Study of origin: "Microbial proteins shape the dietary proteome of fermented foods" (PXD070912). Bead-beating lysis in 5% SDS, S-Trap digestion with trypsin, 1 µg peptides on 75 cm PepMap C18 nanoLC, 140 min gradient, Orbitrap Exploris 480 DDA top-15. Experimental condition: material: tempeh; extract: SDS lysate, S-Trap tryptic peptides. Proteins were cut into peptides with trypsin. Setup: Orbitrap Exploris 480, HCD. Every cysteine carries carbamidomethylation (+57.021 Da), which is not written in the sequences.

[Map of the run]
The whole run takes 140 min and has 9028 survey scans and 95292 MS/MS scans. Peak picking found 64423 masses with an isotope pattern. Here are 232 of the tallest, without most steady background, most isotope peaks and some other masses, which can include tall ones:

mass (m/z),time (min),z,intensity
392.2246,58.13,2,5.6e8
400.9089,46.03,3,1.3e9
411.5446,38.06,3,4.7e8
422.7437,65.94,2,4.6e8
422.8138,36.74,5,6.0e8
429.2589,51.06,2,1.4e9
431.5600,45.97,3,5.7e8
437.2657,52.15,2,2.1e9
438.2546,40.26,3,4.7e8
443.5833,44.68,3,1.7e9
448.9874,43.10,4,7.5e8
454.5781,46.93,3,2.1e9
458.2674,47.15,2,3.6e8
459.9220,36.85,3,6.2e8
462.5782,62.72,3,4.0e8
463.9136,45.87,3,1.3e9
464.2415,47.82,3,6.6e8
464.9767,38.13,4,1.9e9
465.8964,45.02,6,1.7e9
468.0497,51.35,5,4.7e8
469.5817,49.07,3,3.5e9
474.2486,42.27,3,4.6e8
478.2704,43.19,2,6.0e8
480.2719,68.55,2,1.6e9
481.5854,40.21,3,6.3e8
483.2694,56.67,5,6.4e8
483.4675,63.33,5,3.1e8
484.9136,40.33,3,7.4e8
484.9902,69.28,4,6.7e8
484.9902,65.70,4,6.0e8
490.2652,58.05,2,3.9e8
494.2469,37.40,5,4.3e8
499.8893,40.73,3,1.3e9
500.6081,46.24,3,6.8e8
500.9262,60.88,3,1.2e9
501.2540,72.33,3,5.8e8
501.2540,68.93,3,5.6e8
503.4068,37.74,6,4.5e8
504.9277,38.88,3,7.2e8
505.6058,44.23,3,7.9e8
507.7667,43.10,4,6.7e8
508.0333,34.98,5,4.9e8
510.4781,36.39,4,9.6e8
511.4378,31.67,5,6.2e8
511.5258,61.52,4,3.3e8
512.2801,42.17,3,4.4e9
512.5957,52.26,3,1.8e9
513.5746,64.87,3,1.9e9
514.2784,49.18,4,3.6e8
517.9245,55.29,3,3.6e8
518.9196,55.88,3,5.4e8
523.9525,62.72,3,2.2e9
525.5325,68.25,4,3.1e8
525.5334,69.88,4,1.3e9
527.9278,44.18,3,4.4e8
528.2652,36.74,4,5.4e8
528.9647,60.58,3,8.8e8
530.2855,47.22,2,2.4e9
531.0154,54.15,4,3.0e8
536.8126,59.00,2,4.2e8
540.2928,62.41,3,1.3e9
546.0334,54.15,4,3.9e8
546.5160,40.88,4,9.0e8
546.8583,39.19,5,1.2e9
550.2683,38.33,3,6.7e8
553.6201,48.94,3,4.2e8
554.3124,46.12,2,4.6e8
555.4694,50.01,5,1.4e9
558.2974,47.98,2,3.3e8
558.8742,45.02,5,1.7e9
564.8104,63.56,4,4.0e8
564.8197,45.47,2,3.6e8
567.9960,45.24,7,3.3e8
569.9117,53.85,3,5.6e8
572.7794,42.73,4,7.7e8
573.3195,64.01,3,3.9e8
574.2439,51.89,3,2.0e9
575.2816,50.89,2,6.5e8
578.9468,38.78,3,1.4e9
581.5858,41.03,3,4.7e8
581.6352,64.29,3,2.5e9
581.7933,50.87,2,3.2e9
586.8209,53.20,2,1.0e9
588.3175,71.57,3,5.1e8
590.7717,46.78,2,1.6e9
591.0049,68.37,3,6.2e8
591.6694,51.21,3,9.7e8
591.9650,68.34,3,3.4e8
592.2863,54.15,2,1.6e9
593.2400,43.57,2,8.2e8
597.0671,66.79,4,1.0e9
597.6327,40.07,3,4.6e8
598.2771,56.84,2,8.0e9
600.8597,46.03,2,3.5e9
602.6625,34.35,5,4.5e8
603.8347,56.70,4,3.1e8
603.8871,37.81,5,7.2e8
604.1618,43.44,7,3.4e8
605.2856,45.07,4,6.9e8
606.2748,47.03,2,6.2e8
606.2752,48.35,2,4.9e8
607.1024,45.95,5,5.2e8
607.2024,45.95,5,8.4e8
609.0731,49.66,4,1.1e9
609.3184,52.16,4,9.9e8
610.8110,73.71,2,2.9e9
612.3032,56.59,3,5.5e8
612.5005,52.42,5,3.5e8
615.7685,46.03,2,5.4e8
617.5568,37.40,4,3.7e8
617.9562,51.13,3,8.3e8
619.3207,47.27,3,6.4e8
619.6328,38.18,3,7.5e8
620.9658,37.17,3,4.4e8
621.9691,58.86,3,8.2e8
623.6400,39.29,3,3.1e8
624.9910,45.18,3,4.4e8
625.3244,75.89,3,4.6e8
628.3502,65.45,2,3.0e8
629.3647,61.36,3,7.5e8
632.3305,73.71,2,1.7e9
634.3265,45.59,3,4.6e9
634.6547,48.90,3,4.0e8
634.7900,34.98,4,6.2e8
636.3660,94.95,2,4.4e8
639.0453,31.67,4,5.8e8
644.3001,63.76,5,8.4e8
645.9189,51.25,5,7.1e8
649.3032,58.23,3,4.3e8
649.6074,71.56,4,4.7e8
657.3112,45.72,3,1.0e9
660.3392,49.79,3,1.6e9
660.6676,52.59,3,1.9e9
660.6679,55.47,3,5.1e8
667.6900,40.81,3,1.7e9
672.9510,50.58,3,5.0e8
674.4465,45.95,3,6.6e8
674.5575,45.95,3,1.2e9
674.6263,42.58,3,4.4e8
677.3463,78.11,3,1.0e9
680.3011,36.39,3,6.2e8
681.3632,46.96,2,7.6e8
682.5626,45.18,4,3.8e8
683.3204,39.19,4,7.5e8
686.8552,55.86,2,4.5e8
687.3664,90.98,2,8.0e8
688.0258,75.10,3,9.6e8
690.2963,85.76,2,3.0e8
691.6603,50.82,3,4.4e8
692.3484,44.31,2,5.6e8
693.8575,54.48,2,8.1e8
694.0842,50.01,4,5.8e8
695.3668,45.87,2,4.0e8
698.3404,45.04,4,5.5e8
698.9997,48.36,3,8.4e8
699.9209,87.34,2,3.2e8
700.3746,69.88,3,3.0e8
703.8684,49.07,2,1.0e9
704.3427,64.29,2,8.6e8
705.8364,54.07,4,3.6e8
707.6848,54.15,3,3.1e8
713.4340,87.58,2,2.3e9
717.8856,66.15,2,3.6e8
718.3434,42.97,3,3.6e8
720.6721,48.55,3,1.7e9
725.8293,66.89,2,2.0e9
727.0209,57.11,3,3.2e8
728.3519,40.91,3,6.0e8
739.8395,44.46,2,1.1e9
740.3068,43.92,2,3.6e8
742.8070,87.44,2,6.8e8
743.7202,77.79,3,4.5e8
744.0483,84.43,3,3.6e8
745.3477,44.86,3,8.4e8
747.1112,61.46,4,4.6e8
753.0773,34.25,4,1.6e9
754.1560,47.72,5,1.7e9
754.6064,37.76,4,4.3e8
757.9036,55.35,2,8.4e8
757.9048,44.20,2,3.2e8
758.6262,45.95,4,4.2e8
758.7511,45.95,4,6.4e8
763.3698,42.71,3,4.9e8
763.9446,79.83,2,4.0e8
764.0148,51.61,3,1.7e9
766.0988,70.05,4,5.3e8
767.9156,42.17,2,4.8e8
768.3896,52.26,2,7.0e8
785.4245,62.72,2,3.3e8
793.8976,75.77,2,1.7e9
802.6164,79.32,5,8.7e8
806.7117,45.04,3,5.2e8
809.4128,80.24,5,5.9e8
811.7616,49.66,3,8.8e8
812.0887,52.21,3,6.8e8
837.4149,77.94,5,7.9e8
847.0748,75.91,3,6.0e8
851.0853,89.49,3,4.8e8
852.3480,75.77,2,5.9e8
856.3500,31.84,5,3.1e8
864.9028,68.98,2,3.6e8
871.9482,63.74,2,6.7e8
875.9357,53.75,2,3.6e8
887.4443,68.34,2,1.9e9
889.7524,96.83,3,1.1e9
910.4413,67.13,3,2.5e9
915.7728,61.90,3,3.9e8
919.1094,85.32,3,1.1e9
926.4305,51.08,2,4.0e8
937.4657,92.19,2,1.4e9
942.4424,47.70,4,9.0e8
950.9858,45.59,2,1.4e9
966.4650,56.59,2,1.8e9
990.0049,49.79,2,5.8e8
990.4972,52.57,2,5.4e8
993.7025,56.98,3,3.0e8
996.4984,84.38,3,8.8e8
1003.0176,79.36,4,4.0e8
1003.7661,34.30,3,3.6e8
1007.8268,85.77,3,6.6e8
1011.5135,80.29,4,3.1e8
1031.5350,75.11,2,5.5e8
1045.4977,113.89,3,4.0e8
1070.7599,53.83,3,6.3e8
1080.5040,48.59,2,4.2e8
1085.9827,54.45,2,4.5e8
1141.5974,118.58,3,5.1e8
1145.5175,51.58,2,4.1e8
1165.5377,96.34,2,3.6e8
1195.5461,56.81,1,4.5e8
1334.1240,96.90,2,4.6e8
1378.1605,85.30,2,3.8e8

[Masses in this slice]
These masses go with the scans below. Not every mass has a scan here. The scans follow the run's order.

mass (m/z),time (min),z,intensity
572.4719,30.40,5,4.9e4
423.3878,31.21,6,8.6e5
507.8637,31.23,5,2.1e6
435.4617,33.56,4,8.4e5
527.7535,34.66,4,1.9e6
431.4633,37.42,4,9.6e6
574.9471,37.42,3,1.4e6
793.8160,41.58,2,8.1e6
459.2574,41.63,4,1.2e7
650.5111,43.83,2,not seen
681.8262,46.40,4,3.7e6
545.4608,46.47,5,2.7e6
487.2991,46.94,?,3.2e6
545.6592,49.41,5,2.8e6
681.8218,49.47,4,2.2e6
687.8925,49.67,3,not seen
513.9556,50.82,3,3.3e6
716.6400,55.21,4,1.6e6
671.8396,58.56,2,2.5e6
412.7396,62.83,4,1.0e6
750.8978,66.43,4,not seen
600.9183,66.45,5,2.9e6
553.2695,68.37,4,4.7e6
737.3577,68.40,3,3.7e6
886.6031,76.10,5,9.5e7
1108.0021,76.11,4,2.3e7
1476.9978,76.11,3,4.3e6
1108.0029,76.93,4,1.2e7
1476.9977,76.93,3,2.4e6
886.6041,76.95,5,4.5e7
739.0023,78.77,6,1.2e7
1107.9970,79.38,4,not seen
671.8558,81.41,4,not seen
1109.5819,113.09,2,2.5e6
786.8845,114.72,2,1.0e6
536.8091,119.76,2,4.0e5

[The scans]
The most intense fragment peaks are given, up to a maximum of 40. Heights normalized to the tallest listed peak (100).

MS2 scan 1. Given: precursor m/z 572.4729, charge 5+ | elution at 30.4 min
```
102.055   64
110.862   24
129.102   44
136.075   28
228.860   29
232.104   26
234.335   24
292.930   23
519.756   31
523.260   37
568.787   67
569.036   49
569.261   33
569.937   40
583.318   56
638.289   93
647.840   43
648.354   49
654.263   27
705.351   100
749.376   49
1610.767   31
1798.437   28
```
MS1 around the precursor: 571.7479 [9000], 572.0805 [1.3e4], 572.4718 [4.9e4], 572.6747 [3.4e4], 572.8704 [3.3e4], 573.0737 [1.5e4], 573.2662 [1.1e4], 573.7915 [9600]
Identified fragments: [(583.318, "y10++"), (647.840, "y11++"), (705.351, "y12++"), (523.260, "b10++"), (638.289, "b12++"), (129.102, "y1-H2O"), (102.055, "imm(E)")]
Sequence: KDKPVSSSSEDDSSDEDEVNAKKPHK - 0.60

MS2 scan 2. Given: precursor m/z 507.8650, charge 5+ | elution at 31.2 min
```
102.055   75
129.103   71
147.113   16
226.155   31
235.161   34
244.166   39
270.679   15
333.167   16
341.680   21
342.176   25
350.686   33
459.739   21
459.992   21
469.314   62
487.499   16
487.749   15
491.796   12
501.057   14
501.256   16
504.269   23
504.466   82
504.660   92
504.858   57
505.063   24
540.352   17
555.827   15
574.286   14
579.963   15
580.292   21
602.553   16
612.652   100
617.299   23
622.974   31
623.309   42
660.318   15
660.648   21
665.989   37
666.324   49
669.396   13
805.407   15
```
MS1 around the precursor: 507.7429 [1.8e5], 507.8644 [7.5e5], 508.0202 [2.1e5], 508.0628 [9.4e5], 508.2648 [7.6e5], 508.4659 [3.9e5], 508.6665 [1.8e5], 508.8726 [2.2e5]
Identified fragments: [(147.113, "y1"), (244.166, "y2"), (469.314, "y4"), (235.161, "y4++"), (540.352, "y5"), (270.679, "y5++"), (669.396, "y6"), (612.652, "y16+++"), (350.686, "b6++"), (579.963, "b15+++"), (622.974, "b16+++"), (665.989, "b17+++"), (129.103, "y1-H2O"), (226.155, "y2-H2O"), (341.680, "b6-H2O++"), (342.176, "b6-NH3++"), (504.269, "parent-H2O^5"), (102.055, "imm(E)"), (623.309, "b16+++ isotope"), (666.324, "b17+++ isotope")]
Sequence: KEANKEPEKPKEEAEEEAPKPK - 0.90

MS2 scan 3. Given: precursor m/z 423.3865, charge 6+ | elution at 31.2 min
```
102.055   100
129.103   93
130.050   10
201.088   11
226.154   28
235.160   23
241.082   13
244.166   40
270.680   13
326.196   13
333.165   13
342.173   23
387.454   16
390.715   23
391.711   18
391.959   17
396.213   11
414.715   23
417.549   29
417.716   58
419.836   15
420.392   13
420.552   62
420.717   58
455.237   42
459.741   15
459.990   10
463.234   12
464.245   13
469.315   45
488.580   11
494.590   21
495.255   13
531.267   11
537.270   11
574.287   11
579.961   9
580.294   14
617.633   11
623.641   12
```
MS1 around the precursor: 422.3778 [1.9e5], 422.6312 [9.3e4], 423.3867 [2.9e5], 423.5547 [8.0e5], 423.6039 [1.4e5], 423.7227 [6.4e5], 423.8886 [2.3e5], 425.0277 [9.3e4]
The same neutral mass as scan 2, in a different charge state and at about the same time. Shared peaks include scan 2's b15+++, y2, y4, y4++ and y5++.
Identified fragments: [(244.166, "y2"), (469.315, "y4"), (235.160, "y4++"), (270.680, "y5++"), (464.245, "y8++"), (494.590, "y13+++"), (580.294, "y15+++"), (579.961, "b15+++"), (129.103, "y1-H2O"), (226.154, "y2-H2O"), (326.196, "y6-H2O++"), (390.715, "y7-H2O++"), (455.237, "y8-H2O++"), (342.173, "b6-NH3++"), (420.392, "parent-H2O^6"), (420.552, "parent-NH3^6"), (102.055, "imm(E)"), (420.717, "parent-NH3^6 isotope")]
Sequence: KEANKEPEKPKEEAEEEAPKPK - 0.90

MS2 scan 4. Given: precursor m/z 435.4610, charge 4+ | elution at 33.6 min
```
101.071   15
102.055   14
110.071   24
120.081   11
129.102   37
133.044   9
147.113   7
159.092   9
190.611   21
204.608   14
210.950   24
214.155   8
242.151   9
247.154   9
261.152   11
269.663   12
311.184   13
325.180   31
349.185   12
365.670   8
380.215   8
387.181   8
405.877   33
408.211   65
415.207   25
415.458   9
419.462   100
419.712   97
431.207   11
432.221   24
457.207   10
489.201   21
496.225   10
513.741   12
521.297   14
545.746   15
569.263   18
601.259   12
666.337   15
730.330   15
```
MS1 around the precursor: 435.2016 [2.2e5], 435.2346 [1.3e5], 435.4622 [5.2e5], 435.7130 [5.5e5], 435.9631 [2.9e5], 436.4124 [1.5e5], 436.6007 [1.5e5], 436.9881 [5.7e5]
Identified fragments: [(349.185, "y3"), (496.225, "y4"), (730.330, "y6"), (365.670, "y6++"), (489.201, "y8++"), (545.746, "y9++"), (408.211, "b4"), (204.608, "b4++"), (521.297, "b5"), (261.152, "b5++"), (325.180, "b6++"), (415.207, "b11+++"), (432.221, "y4-CH4SO"), (666.337, "y6-CH4SO"), (513.741, "y9-CH4SO++"), (601.259, "y10-NH3++"), (380.215, "a4"), (419.462, "parent-CH4SO++++"), (431.207, "parent-NH3++++"), (101.071, "imm(Q)"), (110.071, "imm(H)"), (133.044, "imm(C(cam))"), (419.712, "parent-CH4SO++++ isotope")]
Sequence: GRGHLQISCPHM[+15.9949]SSR - 0.98

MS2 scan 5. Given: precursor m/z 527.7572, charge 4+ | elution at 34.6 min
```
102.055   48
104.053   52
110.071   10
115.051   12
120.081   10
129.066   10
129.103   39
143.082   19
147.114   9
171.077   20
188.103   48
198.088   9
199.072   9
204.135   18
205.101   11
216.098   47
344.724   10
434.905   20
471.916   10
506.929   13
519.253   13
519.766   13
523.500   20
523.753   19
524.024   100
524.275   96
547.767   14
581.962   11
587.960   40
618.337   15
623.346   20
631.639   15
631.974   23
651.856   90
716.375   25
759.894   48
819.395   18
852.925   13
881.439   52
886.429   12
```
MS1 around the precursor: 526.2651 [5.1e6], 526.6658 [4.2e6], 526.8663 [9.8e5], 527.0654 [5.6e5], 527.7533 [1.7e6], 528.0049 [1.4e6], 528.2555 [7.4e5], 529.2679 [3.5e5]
Identified fragments: [(147.114, "y1"), (204.135, "y2"), (344.724, "y7++"), (623.346, "y13++"), (651.856, "y14++"), (434.905, "y14+++"), (716.375, "y15++"), (759.894, "y16++"), (506.929, "y16+++"), (852.925, "y18++"), (881.439, "y19++"), (587.960, "y19+++"), (631.639, "y20+++"), (216.098, "b2"), (129.103, "y1-H2O"), (198.088, "b2-H2O"), (199.072, "b2-NH3"), (188.103, "a2"), (523.500, "parent-NH3++++"), (115.051, "internal GG"), (102.055, "imm(E)"), (104.053, "imm(M)"), (523.753, "parent-NH3++++ isotope"), (631.974, "y20+++ isotope")]
Sequence: NTMGGESEGGGGKEEGKSVIGK - 0.90

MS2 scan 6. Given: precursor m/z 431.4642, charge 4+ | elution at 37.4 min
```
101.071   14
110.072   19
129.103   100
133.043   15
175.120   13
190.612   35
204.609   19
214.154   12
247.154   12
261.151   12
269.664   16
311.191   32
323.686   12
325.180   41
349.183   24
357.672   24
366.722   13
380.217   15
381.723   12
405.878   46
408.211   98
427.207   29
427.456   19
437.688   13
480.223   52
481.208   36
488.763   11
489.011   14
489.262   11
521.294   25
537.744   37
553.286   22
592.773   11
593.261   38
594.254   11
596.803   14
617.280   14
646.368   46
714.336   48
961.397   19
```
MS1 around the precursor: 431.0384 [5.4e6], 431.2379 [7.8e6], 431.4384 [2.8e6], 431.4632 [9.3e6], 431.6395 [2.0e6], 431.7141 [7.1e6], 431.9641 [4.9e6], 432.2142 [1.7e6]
Against scan 4, this peptide measures about 15.99 Da lighter. The peaks in common include that scan's b4, b4++, b5, b5++, b6++ and y3. Shifted by that mass, divided by the ion's charge: that scan's y6 to 714.336, y6++ to 357.672, y8++ to 481.208, y9++ to 537.744.
Identified fragments: [(175.120, "y1"), (349.183, "y3"), (480.223, "y4"), (617.280, "y5"), (714.336, "y6"), (357.672, "y6++"), (437.688, "y7++"), (961.397, "y8"), (481.208, "y8++"), (537.744, "y9++"), (408.211, "b4"), (204.609, "b4++"), (521.294, "b5"), (261.151, "b5++"), (325.180, "b6++"), (381.723, "b7++"), (592.773, "y10-H2O++"), (593.261, "y10-NH3++"), (380.217, "a4"), (427.207, "parent-NH3++++"), (101.071, "imm(Q)"), (110.072, "imm(H)"), (133.043, "imm(C(cam))"), (427.456, "parent-NH3++++ isotope")]
Sequence: GRGHLQISCPHMSSR - 0.99

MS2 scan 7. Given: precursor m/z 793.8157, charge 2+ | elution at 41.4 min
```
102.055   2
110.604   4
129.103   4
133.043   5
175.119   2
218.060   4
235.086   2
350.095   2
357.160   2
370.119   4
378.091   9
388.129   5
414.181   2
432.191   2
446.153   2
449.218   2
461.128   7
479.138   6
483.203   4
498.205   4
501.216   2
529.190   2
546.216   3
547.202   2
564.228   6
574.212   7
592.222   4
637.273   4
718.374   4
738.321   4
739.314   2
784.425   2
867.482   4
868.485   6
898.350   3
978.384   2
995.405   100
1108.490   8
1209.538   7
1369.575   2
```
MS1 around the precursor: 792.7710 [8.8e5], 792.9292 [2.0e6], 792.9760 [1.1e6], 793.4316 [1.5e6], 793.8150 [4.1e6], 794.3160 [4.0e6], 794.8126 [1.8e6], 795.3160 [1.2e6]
Identified fragments: [(175.119, "y1"), (637.273, "y6"), (738.321, "y7"), (898.350, "y8"), (995.405, "y9"), (498.205, "y9++"), (1108.490, "y10"), (1209.538, "y11"), (1369.575, "y12"), (218.060, "b2"), (378.091, "b3"), (479.138, "b4"), (592.222, "b5"), (978.384, "y9-NH3"), (461.128, "b4-H2O"), (574.212, "b5-H2O"), (133.043, "a1"), (350.095, "a3"), (564.228, "a5"), (432.191, "internal GCTL")]
Sequence: CGCTLPCTGGSTCR - 0.99

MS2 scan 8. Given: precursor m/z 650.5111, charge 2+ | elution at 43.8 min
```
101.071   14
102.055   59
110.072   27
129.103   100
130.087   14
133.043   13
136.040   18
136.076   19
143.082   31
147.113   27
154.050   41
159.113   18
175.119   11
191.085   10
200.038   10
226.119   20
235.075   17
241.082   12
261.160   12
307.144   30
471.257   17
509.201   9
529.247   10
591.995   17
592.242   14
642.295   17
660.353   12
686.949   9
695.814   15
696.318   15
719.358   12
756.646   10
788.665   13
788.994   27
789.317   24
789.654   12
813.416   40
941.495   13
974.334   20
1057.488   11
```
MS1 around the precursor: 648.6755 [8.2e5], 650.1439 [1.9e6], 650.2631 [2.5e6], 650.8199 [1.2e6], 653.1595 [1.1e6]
Identified fragments: no assignments
Sequence: no confident match

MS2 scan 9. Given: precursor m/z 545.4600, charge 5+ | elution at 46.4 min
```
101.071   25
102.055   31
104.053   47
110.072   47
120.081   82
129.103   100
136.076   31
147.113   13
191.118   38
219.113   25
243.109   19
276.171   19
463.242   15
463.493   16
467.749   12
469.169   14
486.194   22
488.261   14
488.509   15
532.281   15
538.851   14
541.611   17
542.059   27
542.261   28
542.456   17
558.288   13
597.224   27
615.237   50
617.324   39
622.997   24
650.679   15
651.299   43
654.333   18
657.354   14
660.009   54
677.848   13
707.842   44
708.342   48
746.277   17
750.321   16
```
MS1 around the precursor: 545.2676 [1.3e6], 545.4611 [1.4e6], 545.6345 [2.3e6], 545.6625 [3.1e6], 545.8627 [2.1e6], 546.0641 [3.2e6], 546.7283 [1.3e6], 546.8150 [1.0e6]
Identified fragments: [(243.109, "y2"), (486.194, "y4"), (615.237, "y5"), (746.277, "y6"), (750.321, "y13++"), (276.171, "b2"), (541.611, "b14+++"), (617.324, "b16+++"), (660.009, "b17+++"), (469.169, "y4-NH3"), (597.224, "y5-H2O"), (542.059, "parent-NH3^5"), (101.071, "imm(Q)"), (102.055, "imm(E)"), (104.053, "imm(M)"), (110.072, "imm(H)"), (120.081, "imm(F)"), (542.261, "parent-NH3^5 isotope")]
Sequence: FKVEVHKNNQGGFHLNQMEQDHS - 0.90

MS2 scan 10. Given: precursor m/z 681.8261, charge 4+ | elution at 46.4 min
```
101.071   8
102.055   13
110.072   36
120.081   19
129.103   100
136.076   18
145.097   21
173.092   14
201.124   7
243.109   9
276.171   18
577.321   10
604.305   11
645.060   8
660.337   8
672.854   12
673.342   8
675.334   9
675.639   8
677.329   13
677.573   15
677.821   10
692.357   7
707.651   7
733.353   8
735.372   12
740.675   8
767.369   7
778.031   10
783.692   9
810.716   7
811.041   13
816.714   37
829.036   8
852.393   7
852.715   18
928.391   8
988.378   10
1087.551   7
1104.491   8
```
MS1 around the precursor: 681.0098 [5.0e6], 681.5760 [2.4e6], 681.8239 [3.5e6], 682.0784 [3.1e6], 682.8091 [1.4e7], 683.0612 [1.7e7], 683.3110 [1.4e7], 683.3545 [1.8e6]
Identified fragments: [(243.109, "y2"), (988.378, "y8"), (928.391, "y16++"), (707.651, "y18+++"), (740.675, "y19+++"), (783.692, "y20+++"), (816.714, "y21+++"), (276.171, "b2"), (604.305, "b10-NH3++"), (677.329, "parent-NH3++++"), (101.071, "imm(Q)"), (102.055, "imm(E)"), (110.072, "imm(H)"), (120.081, "imm(F)")]
Sequence: FKVEVHKNNQGGFHLNQMEQDHS as its M+1 isotope - 0.90

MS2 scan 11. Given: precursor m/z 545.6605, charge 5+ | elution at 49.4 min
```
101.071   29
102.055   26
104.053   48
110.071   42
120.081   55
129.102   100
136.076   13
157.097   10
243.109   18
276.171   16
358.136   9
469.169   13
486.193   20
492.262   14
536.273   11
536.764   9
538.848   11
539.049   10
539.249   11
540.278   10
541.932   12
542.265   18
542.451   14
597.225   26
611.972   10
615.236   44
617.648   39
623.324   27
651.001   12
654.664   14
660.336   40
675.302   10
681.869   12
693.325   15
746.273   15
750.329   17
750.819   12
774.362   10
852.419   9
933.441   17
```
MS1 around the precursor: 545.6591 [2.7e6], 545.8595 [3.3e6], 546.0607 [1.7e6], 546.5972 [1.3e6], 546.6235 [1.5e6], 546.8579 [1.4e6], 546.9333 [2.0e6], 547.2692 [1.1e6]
Identified fragments: [(243.109, "y2"), (358.136, "y3"), (486.193, "y4"), (615.236, "y5"), (746.273, "y6"), (750.329, "y13++"), (276.171, "b2"), (492.262, "b8++"), (541.932, "b14+++"), (617.648, "b16+++"), (660.336, "b17+++"), (469.169, "y4-NH3"), (597.225, "y5-H2O"), (540.278, "b9-H2O++"), (101.071, "imm(Q)"), (102.055, "imm(E)"), (104.053, "imm(M)"), (110.071, "imm(H)"), (120.081, "imm(F)"), (542.265, "b14+++ isotope")]
Sequence: FKVEVHKN[+0.9840]NQGGFHLNQMEQDHS - 0.25; alternatively FKVEVHKNNQGGFHLNQMEQDHS as its M+1 isotope - 0.20; alternatively FKVEVHKNNQGGFHLN[+0.9840]QMEQDHS - 0.15; alternatively FKVEVHKNN[+0.9840]QGGFHLNQMEQDHS - 0.15

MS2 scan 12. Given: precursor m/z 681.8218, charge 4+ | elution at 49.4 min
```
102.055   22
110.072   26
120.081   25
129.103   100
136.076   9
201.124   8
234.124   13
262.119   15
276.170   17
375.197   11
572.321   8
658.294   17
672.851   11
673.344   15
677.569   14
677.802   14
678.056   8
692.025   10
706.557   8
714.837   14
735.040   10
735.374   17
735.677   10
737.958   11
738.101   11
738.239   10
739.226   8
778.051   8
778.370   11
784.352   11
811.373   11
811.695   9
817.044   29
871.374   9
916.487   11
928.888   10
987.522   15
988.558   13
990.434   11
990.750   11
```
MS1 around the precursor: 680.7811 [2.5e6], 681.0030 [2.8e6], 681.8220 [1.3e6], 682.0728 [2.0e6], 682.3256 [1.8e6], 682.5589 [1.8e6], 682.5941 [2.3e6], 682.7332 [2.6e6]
Identified fragments: [(871.374, "y15++"), (928.888, "y16++"), (817.044, "y21+++"), (276.170, "b2"), (735.374, "b13-NH3++"), (677.569, "parent-NH3++++"), (262.119, "internal GGF"), (102.055, "imm(E)"), (110.072, "imm(H)"), (120.081, "imm(F)")]
Sequence: FKVEVHKN[+0.9840]NQGGFHLNQMEQDHS - 0.25; alternatively FKVEVHKNN[+0.9840]QGGFHLNQMEQDHS - 0.05; alternatively FKVEVHKNNQGGFHLN[+0.9840]QMEQDHS - 0.05
The doubt is over which residue is modified.

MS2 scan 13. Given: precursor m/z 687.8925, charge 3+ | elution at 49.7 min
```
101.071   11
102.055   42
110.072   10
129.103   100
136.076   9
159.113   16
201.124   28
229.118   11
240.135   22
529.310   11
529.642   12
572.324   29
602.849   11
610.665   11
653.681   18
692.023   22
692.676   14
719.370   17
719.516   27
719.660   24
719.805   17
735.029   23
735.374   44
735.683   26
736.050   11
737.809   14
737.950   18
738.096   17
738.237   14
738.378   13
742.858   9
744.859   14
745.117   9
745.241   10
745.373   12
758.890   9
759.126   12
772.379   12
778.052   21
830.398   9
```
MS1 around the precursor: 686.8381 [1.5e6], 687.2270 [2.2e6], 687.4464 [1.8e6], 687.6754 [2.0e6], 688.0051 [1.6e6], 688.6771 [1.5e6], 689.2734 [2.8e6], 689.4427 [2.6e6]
Identified fragments: no assignments
Sequence: unknown

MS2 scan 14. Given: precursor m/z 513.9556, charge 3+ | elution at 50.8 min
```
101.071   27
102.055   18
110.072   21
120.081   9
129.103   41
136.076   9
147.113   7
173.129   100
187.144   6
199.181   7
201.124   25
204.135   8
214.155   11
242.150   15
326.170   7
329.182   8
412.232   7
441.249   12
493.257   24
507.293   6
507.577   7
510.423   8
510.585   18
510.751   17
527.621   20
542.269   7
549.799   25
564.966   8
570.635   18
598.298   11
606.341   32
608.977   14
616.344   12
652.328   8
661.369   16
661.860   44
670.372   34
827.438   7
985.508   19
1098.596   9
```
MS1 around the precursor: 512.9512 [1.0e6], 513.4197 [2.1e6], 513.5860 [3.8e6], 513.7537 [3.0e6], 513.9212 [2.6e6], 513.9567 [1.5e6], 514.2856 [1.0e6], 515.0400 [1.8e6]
Identified fragments: [(147.113, "y1"), (204.135, "y2"), (412.232, "y4"), (598.298, "y6"), (827.438, "y8"), (985.508, "y10"), (493.257, "y10++"), (1098.596, "y11"), (549.799, "y11++"), (606.341, "y12++"), (670.372, "y13++"), (201.124, "b2"), (329.182, "b3"), (129.103, "y1-H2O"), (661.369, "y13-H2O++"), (661.860, "y13-NH3++"), (173.129, "a2"), (214.155, "internal LQ-CO"), (242.150, "internal LQ"), (101.071, "imm(Q)"), (110.072, "imm(H)")]
Sequence: SLQLISATKADAHGK - 0.99

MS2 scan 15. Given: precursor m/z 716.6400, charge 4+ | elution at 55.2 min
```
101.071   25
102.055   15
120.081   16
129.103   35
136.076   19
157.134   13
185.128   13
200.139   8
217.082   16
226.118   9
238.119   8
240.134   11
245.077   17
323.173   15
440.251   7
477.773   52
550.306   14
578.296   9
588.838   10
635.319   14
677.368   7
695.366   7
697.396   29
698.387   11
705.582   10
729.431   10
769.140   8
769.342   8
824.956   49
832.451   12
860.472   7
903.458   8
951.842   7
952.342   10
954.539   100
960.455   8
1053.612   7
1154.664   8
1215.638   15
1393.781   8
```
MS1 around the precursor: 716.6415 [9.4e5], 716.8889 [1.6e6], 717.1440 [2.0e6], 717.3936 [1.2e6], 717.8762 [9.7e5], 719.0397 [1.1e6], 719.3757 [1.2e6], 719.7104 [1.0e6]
Identified fragments: [(729.431, "y7"), (954.539, "y9"), (477.773, "y9++"), (1053.612, "y10"), (1154.664, "y11"), (1393.781, "y14"), (697.396, "y14++"), (824.956, "y17++"), (550.306, "y17+++"), (860.472, "y18++"), (185.128, "b2"), (1215.638, "b12"), (129.103, "y1-H2O"), (157.134, "a2"), (226.118, "internal PQ"), (240.134, "internal APA"), (440.251, "internal PVDK"), (101.071, "imm(Q)"), (120.081, "imm(F)")]
Sequence: LAQGPVDKSFTAPSAPAATVPQSAQAPKK - 0.90

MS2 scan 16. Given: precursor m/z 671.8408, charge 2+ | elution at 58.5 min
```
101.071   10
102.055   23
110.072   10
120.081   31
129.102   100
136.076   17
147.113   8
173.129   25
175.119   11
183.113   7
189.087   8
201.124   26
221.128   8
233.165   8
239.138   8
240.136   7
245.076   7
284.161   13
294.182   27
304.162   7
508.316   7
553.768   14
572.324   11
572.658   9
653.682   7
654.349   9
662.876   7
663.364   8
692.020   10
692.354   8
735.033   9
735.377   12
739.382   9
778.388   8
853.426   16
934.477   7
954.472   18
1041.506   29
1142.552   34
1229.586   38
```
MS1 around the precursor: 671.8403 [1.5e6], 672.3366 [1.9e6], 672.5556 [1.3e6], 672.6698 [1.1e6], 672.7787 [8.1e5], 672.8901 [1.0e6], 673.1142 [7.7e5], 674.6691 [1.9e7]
Identified fragments: [(294.182, "y2"), (508.316, "y4"), (739.382, "y6"), (853.426, "y7"), (954.472, "y8"), (1041.506, "y9"), (1142.552, "y10"), (1229.586, "y11"), (201.124, "b2"), (183.113, "b2-H2O"), (284.161, "b3-H2O"), (173.129, "a2"), (189.087, "internal ST"), (120.081, "imm(F)")]
Sequence: ISTSTNCATIKF - 0.99

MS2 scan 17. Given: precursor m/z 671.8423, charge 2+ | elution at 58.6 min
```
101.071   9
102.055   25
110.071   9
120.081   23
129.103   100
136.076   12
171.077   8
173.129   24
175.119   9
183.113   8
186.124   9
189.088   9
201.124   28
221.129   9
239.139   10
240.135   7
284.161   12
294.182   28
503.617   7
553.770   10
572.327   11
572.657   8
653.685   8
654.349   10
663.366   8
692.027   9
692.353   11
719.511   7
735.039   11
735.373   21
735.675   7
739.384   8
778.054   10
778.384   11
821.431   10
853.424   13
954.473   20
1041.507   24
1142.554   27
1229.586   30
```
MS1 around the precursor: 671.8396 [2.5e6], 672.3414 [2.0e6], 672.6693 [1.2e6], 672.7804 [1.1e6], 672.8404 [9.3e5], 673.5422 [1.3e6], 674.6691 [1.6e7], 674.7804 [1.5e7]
Same precursor as scan 16 and at about the same time. The peaks in common include that scan's b2, y2, y6, y7, y8, y9, y10 and y11.
Identified fragments: [(294.182, "y2"), (739.384, "y6"), (853.424, "y7"), (954.473, "y8"), (1041.507, "y9"), (1142.554, "y10"), (1229.586, "y11"), (201.124, "b2"), (183.113, "b2-H2O"), (284.161, "b3-H2O"), (173.129, "a2"), (120.081, "imm(F)")]
Sequence: ISTSTNCATIKF - 0.99

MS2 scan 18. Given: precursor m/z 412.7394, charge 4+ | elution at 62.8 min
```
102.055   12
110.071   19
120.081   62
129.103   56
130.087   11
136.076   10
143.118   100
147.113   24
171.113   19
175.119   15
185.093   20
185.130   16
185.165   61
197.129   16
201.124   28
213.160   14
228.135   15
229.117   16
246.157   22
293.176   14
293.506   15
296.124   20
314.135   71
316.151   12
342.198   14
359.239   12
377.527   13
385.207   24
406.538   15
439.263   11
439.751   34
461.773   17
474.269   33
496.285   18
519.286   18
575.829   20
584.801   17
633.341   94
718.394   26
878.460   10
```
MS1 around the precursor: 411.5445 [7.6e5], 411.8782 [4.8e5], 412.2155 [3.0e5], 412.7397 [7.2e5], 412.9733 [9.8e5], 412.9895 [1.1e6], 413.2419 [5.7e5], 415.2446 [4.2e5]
Identified fragments: [(147.113, "y1"), (461.773, "y8++"), (519.286, "y9++"), (575.829, "y10++"), (633.341, "y11++"), (718.394, "y13++"), (213.160, "b2"), (129.103, "y1-H2O"), (130.087, "y1-NH3"), (201.124, "y2-NH3"), (185.165, "a2"), (316.151, "internal IDS"), (120.081, "imm(F)")]
Sequence: VIGIDIDSKKFDVAK - 0.90

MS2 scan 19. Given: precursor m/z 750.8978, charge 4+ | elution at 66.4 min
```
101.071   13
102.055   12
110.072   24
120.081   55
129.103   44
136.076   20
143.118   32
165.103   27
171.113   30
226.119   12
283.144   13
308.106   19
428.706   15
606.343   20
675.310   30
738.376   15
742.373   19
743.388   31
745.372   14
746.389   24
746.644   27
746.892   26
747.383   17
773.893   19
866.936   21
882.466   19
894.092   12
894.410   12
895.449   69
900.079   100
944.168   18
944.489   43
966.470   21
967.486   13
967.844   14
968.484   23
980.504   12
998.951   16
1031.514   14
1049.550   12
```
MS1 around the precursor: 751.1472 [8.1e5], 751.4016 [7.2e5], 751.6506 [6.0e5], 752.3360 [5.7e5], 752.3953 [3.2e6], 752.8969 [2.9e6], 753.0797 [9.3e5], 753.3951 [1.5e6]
Identified fragments: [(1049.550, "y10"), (738.376, "y14++"), (773.893, "y15++"), (866.936, "y16++"), (895.449, "y17++"), (980.504, "y19++"), (944.168, "y27+++"), (967.844, "y28+++"), (171.113, "b2"), (606.343, "b12++"), (129.103, "y1-H2O"), (143.118, "a2"), (746.389, "parent-H2O++++"), (746.644, "parent-NH3++++"), (102.055, "imm(E)"), (110.072, "imm(H)"), (120.081, "imm(F)"), (746.892, "parent-NH3++++ isotope")]
Sequence: VAADLRDKATAVGWAAAHFSAEKTVEGTK - 0.90

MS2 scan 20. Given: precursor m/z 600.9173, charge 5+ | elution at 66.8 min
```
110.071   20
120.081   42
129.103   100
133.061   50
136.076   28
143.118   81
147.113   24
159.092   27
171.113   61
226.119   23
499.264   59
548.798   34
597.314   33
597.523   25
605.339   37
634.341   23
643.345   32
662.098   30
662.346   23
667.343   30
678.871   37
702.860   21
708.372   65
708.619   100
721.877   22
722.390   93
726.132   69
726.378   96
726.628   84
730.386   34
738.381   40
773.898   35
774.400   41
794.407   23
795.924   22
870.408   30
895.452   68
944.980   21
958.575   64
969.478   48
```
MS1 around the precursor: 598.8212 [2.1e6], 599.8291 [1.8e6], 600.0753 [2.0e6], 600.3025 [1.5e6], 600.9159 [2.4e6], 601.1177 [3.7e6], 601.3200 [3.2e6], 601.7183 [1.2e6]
The same neutral mass as scan 19, in a different charge state and at about the same time. Shared peaks include scan 19's b2, y14++, y15++ and y17++.
Identified fragments: [(147.113, "y1"), (634.341, "y6"), (667.343, "y12++"), (702.860, "y13++"), (738.381, "y14++"), (773.898, "y15++"), (895.452, "y17++"), (944.980, "y18++"), (171.113, "b2"), (129.103, "y1-H2O"), (143.118, "a2"), (597.314, "parent-H2O^5"), (110.071, "imm(H)"), (120.081, "imm(F)"), (159.092, "imm(W)"), (774.400, "y15++ isotope")]
Sequence: VAADLRDKATAVGWAAAHFSAEKTVEGTK - 0.90

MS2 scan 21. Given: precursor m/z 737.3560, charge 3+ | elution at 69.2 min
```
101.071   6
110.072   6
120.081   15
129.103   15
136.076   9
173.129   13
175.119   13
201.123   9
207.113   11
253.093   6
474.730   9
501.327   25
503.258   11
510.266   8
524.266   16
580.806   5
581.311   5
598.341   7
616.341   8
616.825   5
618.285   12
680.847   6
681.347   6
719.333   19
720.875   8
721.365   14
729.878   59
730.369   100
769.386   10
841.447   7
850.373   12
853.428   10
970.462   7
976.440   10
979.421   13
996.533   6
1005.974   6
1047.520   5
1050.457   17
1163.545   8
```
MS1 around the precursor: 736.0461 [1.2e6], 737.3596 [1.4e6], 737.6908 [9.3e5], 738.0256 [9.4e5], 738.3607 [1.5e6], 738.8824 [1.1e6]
Identified fragments: [(175.119, "y1"), (503.258, "y5"), (618.285, "y6"), (719.333, "y7"), (850.373, "y8"), (979.421, "y9"), (1050.457, "y10"), (1163.545, "y11"), (253.093, "b2"), (474.730, "b8++"), (1047.520, "b9"), (524.266, "b9++"), (580.806, "b10++"), (680.847, "b12++"), (101.071, "imm(Q)"), (110.072, "imm(H)"), (581.311, "b10++ isotope"), (681.347, "b12++ isotope")]
Sequence: DHNKPVQEVIAEMTN[+0.9840]GGVDR - 0.98

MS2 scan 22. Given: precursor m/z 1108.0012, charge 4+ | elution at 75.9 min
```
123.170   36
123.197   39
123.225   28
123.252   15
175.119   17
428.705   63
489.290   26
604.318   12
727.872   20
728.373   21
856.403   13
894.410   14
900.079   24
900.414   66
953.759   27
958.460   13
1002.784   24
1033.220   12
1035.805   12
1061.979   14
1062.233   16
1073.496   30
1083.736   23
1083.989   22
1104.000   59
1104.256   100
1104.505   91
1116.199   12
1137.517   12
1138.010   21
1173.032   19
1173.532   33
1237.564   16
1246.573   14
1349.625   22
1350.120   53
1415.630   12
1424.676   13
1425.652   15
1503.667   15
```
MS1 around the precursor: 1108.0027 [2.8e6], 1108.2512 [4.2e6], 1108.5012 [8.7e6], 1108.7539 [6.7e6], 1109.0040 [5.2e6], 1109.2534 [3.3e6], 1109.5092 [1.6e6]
Identified fragments: [(175.119, "y1"), (489.290, "y4"), (604.318, "y5"), (856.403, "y7"), (428.705, "y7++"), (727.872, "y13++"), (1137.517, "y20++"), (1173.032, "y21++"), (1349.625, "y24++"), (900.079, "y24+++"), (1424.676, "b12"), (1237.564, "b32+++"), (728.373, "y13++ isotope"), (900.414, "y24+++ isotope"), (1138.010, "y20++ isotope"), (1173.532, "y21++ isotope"), (1350.120, "y24++ isotope")]
Sequence: VSDDEFNNYKLVFCPQQAEDDKCGDIGISIDHDDGTRR - 0.90

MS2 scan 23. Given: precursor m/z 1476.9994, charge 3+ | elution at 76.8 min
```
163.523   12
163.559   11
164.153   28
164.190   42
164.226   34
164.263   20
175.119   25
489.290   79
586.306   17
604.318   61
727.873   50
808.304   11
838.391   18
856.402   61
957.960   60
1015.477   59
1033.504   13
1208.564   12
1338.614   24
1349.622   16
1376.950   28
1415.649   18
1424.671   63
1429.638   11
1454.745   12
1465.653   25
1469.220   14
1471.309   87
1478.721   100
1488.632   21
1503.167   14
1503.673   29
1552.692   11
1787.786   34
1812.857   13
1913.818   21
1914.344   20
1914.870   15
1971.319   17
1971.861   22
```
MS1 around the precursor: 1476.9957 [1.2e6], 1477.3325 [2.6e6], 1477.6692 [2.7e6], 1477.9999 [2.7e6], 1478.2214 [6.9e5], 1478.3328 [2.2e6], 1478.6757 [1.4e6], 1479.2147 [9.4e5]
The same neutral mass as scan 22, at another charge. Recurring here: that scan's b12, y1, y4, y5, y7, y13++ and y24++.
Identified fragments: [(175.119, "y1"), (489.290, "y4"), (604.318, "y5"), (856.402, "y7"), (1454.745, "y13"), (727.873, "y13++"), (957.960, "y17++"), (1015.477, "y18++"), (1349.622, "y24++"), (1429.638, "y25++"), (1503.167, "y26++"), (1552.692, "y27++"), (1424.671, "b12"), (586.306, "y5-H2O"), (838.391, "y7-H2O"), (1471.309, "parent-NH3+++"), (1503.673, "y26++ isotope")]
Sequence: VSDDEFNNYKLVFCPQQAEDDKCGDIGISIDHDDGTRR - 0.90

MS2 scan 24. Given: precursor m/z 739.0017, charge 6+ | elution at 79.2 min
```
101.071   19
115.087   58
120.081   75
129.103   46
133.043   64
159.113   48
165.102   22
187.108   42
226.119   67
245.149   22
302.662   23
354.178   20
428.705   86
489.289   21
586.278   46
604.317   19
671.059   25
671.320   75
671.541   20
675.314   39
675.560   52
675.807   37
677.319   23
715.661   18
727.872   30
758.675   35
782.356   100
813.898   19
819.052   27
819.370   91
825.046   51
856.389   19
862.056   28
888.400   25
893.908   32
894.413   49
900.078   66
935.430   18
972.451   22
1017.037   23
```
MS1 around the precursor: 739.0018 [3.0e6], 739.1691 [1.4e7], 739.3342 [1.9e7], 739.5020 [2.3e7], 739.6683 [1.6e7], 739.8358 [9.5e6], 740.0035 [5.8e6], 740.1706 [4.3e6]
Same neutral mass as scan 22, at another charge, but 3 min later. Shared peaks include scan 22's y4, y5, y7++, y13++ and y24+++.
Identified fragments: [(489.289, "y4"), (245.149, "y4++"), (604.317, "y5"), (302.662, "y5++"), (428.705, "y7++"), (586.278, "y10++"), (727.872, "y13++"), (813.898, "y15++"), (893.908, "y16++"), (677.319, "y18+++"), (715.661, "y19+++"), (758.675, "y20+++"), (782.356, "y21+++"), (825.046, "y22+++"), (900.078, "y24+++"), (187.108, "b2"), (159.113, "a2"), (226.119, "internal PQ"), (354.178, "internal PQQ"), (101.071, "imm(Q)"), (120.081, "imm(F)"), (133.043, "imm(C(cam))"), (894.413, "y16++ isotope")]
Sequence: VSDDEFNNYKLVFCPQQAEDDKCGDIGISIDHDDGTRR - 0.90

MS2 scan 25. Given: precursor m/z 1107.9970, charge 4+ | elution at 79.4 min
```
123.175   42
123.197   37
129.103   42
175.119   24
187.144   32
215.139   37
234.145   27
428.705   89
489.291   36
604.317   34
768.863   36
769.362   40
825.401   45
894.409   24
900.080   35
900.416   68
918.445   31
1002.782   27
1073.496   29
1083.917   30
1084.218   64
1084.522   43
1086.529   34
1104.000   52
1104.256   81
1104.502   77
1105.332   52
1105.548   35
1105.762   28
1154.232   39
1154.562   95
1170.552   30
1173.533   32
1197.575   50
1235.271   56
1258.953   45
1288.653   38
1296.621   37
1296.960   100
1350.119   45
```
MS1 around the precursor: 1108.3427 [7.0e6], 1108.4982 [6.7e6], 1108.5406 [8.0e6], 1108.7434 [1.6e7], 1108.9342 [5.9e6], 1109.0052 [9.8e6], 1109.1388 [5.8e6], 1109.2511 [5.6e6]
The same neutral mass as scan 24, at another charge and at about the same time. Recurring here: scan 24's y4, y5, y7++ and y24+++.
Identified fragments: [(175.119, "y1"), (489.291, "y4"), (604.317, "y5"), (428.705, "y7++"), (1084.522, "y9"), (900.080, "y24+++"), (900.416, "y24+++ isotope")]
Sequence: VSDDEFNNYKLVFCPQQAEDDKCGDIGISIDHDDGTRR - 0.60

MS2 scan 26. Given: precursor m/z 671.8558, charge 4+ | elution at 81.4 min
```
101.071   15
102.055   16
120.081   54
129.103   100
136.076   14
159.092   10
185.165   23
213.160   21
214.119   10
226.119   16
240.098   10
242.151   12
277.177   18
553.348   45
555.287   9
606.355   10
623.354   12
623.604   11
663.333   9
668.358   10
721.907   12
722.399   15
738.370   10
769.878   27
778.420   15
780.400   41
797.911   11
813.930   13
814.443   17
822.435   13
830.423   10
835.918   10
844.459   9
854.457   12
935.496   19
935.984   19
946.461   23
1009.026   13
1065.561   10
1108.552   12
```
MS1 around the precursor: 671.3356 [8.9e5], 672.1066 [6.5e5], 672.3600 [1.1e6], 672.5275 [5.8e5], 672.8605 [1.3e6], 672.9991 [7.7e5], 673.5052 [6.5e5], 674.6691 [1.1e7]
Identified fragments: [(606.355, "y5"), (822.435, "y7"), (778.420, "y13++"), (813.930, "y14++"), (935.496, "y16++"), (1009.026, "y17++"), (1065.561, "y18++"), (214.119, "b2"), (555.287, "b5"), (129.103, "y1-H2O"), (101.071, "imm(Q)"), (102.055, "imm(E)"), (120.081, "imm(F)"), (136.076, "imm(Y)")]
Sequence: VNNQVLFDQATYDKLLSEAPKYK - 0.90

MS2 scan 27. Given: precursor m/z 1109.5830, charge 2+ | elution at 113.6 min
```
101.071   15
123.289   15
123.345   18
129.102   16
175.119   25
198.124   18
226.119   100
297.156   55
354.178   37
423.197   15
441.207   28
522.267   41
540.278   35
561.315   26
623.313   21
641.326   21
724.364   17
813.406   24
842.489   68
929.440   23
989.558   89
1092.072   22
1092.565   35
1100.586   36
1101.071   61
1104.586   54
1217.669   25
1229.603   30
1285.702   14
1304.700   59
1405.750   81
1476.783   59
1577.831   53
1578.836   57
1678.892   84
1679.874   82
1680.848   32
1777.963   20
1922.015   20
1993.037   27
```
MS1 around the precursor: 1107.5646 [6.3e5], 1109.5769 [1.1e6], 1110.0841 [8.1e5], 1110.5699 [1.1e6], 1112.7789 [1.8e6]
Identified fragments: [(175.119, "y1"), (561.315, "y4"), (842.489, "y7"), (989.558, "y8"), (1104.586, "y9"), (1217.669, "y10"), (1304.700, "y11"), (1405.750, "y12"), (1476.783, "y13"), (1577.831, "y14"), (1678.892, "y15"), (1777.963, "y16"), (1922.015, "y18"), (1993.037, "y19"), (226.119, "b2"), (297.156, "b3"), (354.178, "b4"), (441.207, "b5"), (540.278, "b6"), (641.326, "b7"), (813.406, "b9"), (1229.603, "b13"), (423.197, "b5-H2O"), (522.267, "b6-H2O"), (623.313, "b7-H2O"), (724.364, "b8-H2O"), (198.124, "a2"), (1101.071, "parent-NH3++"), (101.071, "imm(Q)"), (1578.836, "y14 isotope")]
Sequence: PQAGSVTTATSLDFPALSWLR - 0.99

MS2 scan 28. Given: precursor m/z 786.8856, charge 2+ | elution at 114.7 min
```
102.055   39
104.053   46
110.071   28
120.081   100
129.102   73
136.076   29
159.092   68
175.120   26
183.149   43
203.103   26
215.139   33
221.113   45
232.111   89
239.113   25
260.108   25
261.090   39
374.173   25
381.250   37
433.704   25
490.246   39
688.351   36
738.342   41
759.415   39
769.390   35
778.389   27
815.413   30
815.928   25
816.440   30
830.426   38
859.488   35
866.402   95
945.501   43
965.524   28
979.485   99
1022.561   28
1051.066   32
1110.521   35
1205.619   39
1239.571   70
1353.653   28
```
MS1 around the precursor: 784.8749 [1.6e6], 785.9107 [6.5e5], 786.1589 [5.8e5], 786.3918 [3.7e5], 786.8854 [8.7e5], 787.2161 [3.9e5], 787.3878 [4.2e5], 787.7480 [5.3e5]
Identified fragments: [(221.113, "y2"), (239.113, "b2"), (738.342, "b7"), (866.402, "b9"), (433.704, "b9++"), (979.485, "b10"), (490.246, "b10++"), (1110.521, "b11"), (1239.571, "b12"), (102.055, "y1-H2O"), (203.103, "y2-H2O"), (374.173, "internal IME"), (104.053, "imm(M)"), (110.071, "imm(H)")]
Sequence: THN[+0.9840]GDIVGAIMELTT - 0.90

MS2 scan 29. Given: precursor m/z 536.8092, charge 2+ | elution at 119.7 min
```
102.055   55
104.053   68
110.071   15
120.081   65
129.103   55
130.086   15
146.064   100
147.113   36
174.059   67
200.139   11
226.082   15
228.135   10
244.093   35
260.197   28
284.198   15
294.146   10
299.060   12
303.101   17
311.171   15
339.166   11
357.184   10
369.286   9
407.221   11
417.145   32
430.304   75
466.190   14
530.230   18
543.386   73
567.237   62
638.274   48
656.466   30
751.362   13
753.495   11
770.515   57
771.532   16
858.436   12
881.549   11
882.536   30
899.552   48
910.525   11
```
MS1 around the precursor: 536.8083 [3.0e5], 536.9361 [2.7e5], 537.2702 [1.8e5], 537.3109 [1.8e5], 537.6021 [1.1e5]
Identified fragments: [(147.113, "y1"), (260.197, "y2"), (430.304, "y4"), (543.386, "y5"), (656.466, "y6"), (770.515, "y7"), (899.552, "y8"), (174.059, "b1"), (303.101, "b2"), (417.145, "b3"), (530.230, "b4"), (129.103, "y1-H2O"), (130.086, "y1-NH3"), (753.495, "y7-NH3"), (881.549, "y8-H2O"), (882.536, "y8-NH3"), (146.064, "a1"), (200.139, "internal NI-CO"), (226.082, "internal EN-H2O"), (228.135, "internal NI"), (244.093, "internal EN"), (284.198, "internal ILG"), (102.055, "imm(E)"), (104.053, "imm(M)")]
Sequence: [+42.0106]-MENILGLIK - 0.99

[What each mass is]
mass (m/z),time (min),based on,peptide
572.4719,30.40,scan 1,KDKPVSSSSEDDSSDEDEVNAKKPHK (uncertain)
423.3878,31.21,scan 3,KEANKEPEKPKEEAEEEAPKPK
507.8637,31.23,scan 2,KEANKEPEKPKEEAEEEAPKPK
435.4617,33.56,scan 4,GRGHLQISCPHM[+15.9949]SSR
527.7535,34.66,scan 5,NTMGGESEGGGGKEEGKSVIGK
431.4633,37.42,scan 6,GRGHLQISCPHMSSR
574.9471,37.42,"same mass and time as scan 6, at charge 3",GRGHLQISCPHMSSR
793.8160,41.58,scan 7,CGCTLPCTGGSTCR
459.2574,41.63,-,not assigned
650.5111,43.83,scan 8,not assigned
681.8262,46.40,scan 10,FKVEVHKNNQGGFHLNQMEQDHS as its M+1 isotope
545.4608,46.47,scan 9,FKVEVHKNNQGGFHLNQMEQDHS
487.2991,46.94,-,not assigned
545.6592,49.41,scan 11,FKVEVHKN[+0.9840]NQGGFHLNQMEQDHS (only a guess)
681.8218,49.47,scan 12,FKVEVHKN[+0.9840]NQGGFHLNQMEQDHS (only a guess)
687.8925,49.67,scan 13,not assigned
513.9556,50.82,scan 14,SLQLISATKADAHGK
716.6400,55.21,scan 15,LAQGPVDKSFTAPSAPAATVPQSAQAPKK
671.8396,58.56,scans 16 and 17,ISTSTNCATIKF
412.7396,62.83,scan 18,VIGIDIDSKKFDVAK
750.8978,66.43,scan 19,VAADLRDKATAVGWAAAHFSAEKTVEGTK
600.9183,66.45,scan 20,VAADLRDKATAVGWAAAHFSAEKTVEGTK
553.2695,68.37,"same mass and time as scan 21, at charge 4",DHNKPVQEVIAEMTN[+0.9840]GGVDR
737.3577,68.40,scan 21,DHNKPVQEVIAEMTN[+0.9840]GGVDR
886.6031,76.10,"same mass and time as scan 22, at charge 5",VSDDEFNNYKLVFCPQQAEDDKCGDIGISIDHDDGTRR
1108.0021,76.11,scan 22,VSDDEFNNYKLVFCPQQAEDDKCGDIGISIDHDDGTRR
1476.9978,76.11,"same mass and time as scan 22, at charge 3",VSDDEFNNYKLVFCPQQAEDDKCGDIGISIDHDDGTRR
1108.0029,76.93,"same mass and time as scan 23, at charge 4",VSDDEFNNYKLVFCPQQAEDDKCGDIGISIDHDDGTRR
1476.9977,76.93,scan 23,VSDDEFNNYKLVFCPQQAEDDKCGDIGISIDHDDGTRR
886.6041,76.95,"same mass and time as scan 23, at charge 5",VSDDEFNNYKLVFCPQQAEDDKCGDIGISIDHDDGTRR
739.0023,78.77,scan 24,VSDDEFNNYKLVFCPQQAEDDKCGDIGISIDHDDGTRR
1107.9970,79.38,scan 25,VSDDEFNNYKLVFCPQQAEDDKCGDIGISIDHDDGTRR (uncertain)
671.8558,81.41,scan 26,VNNQVLFDQATYDKLLSEAPKYK
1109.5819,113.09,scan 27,PQAGSVTTATSLDFPALSWLR
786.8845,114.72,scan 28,THN[+0.9840]GDIVGAIMELTT
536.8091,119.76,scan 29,[+42.0106]-MENILGLIK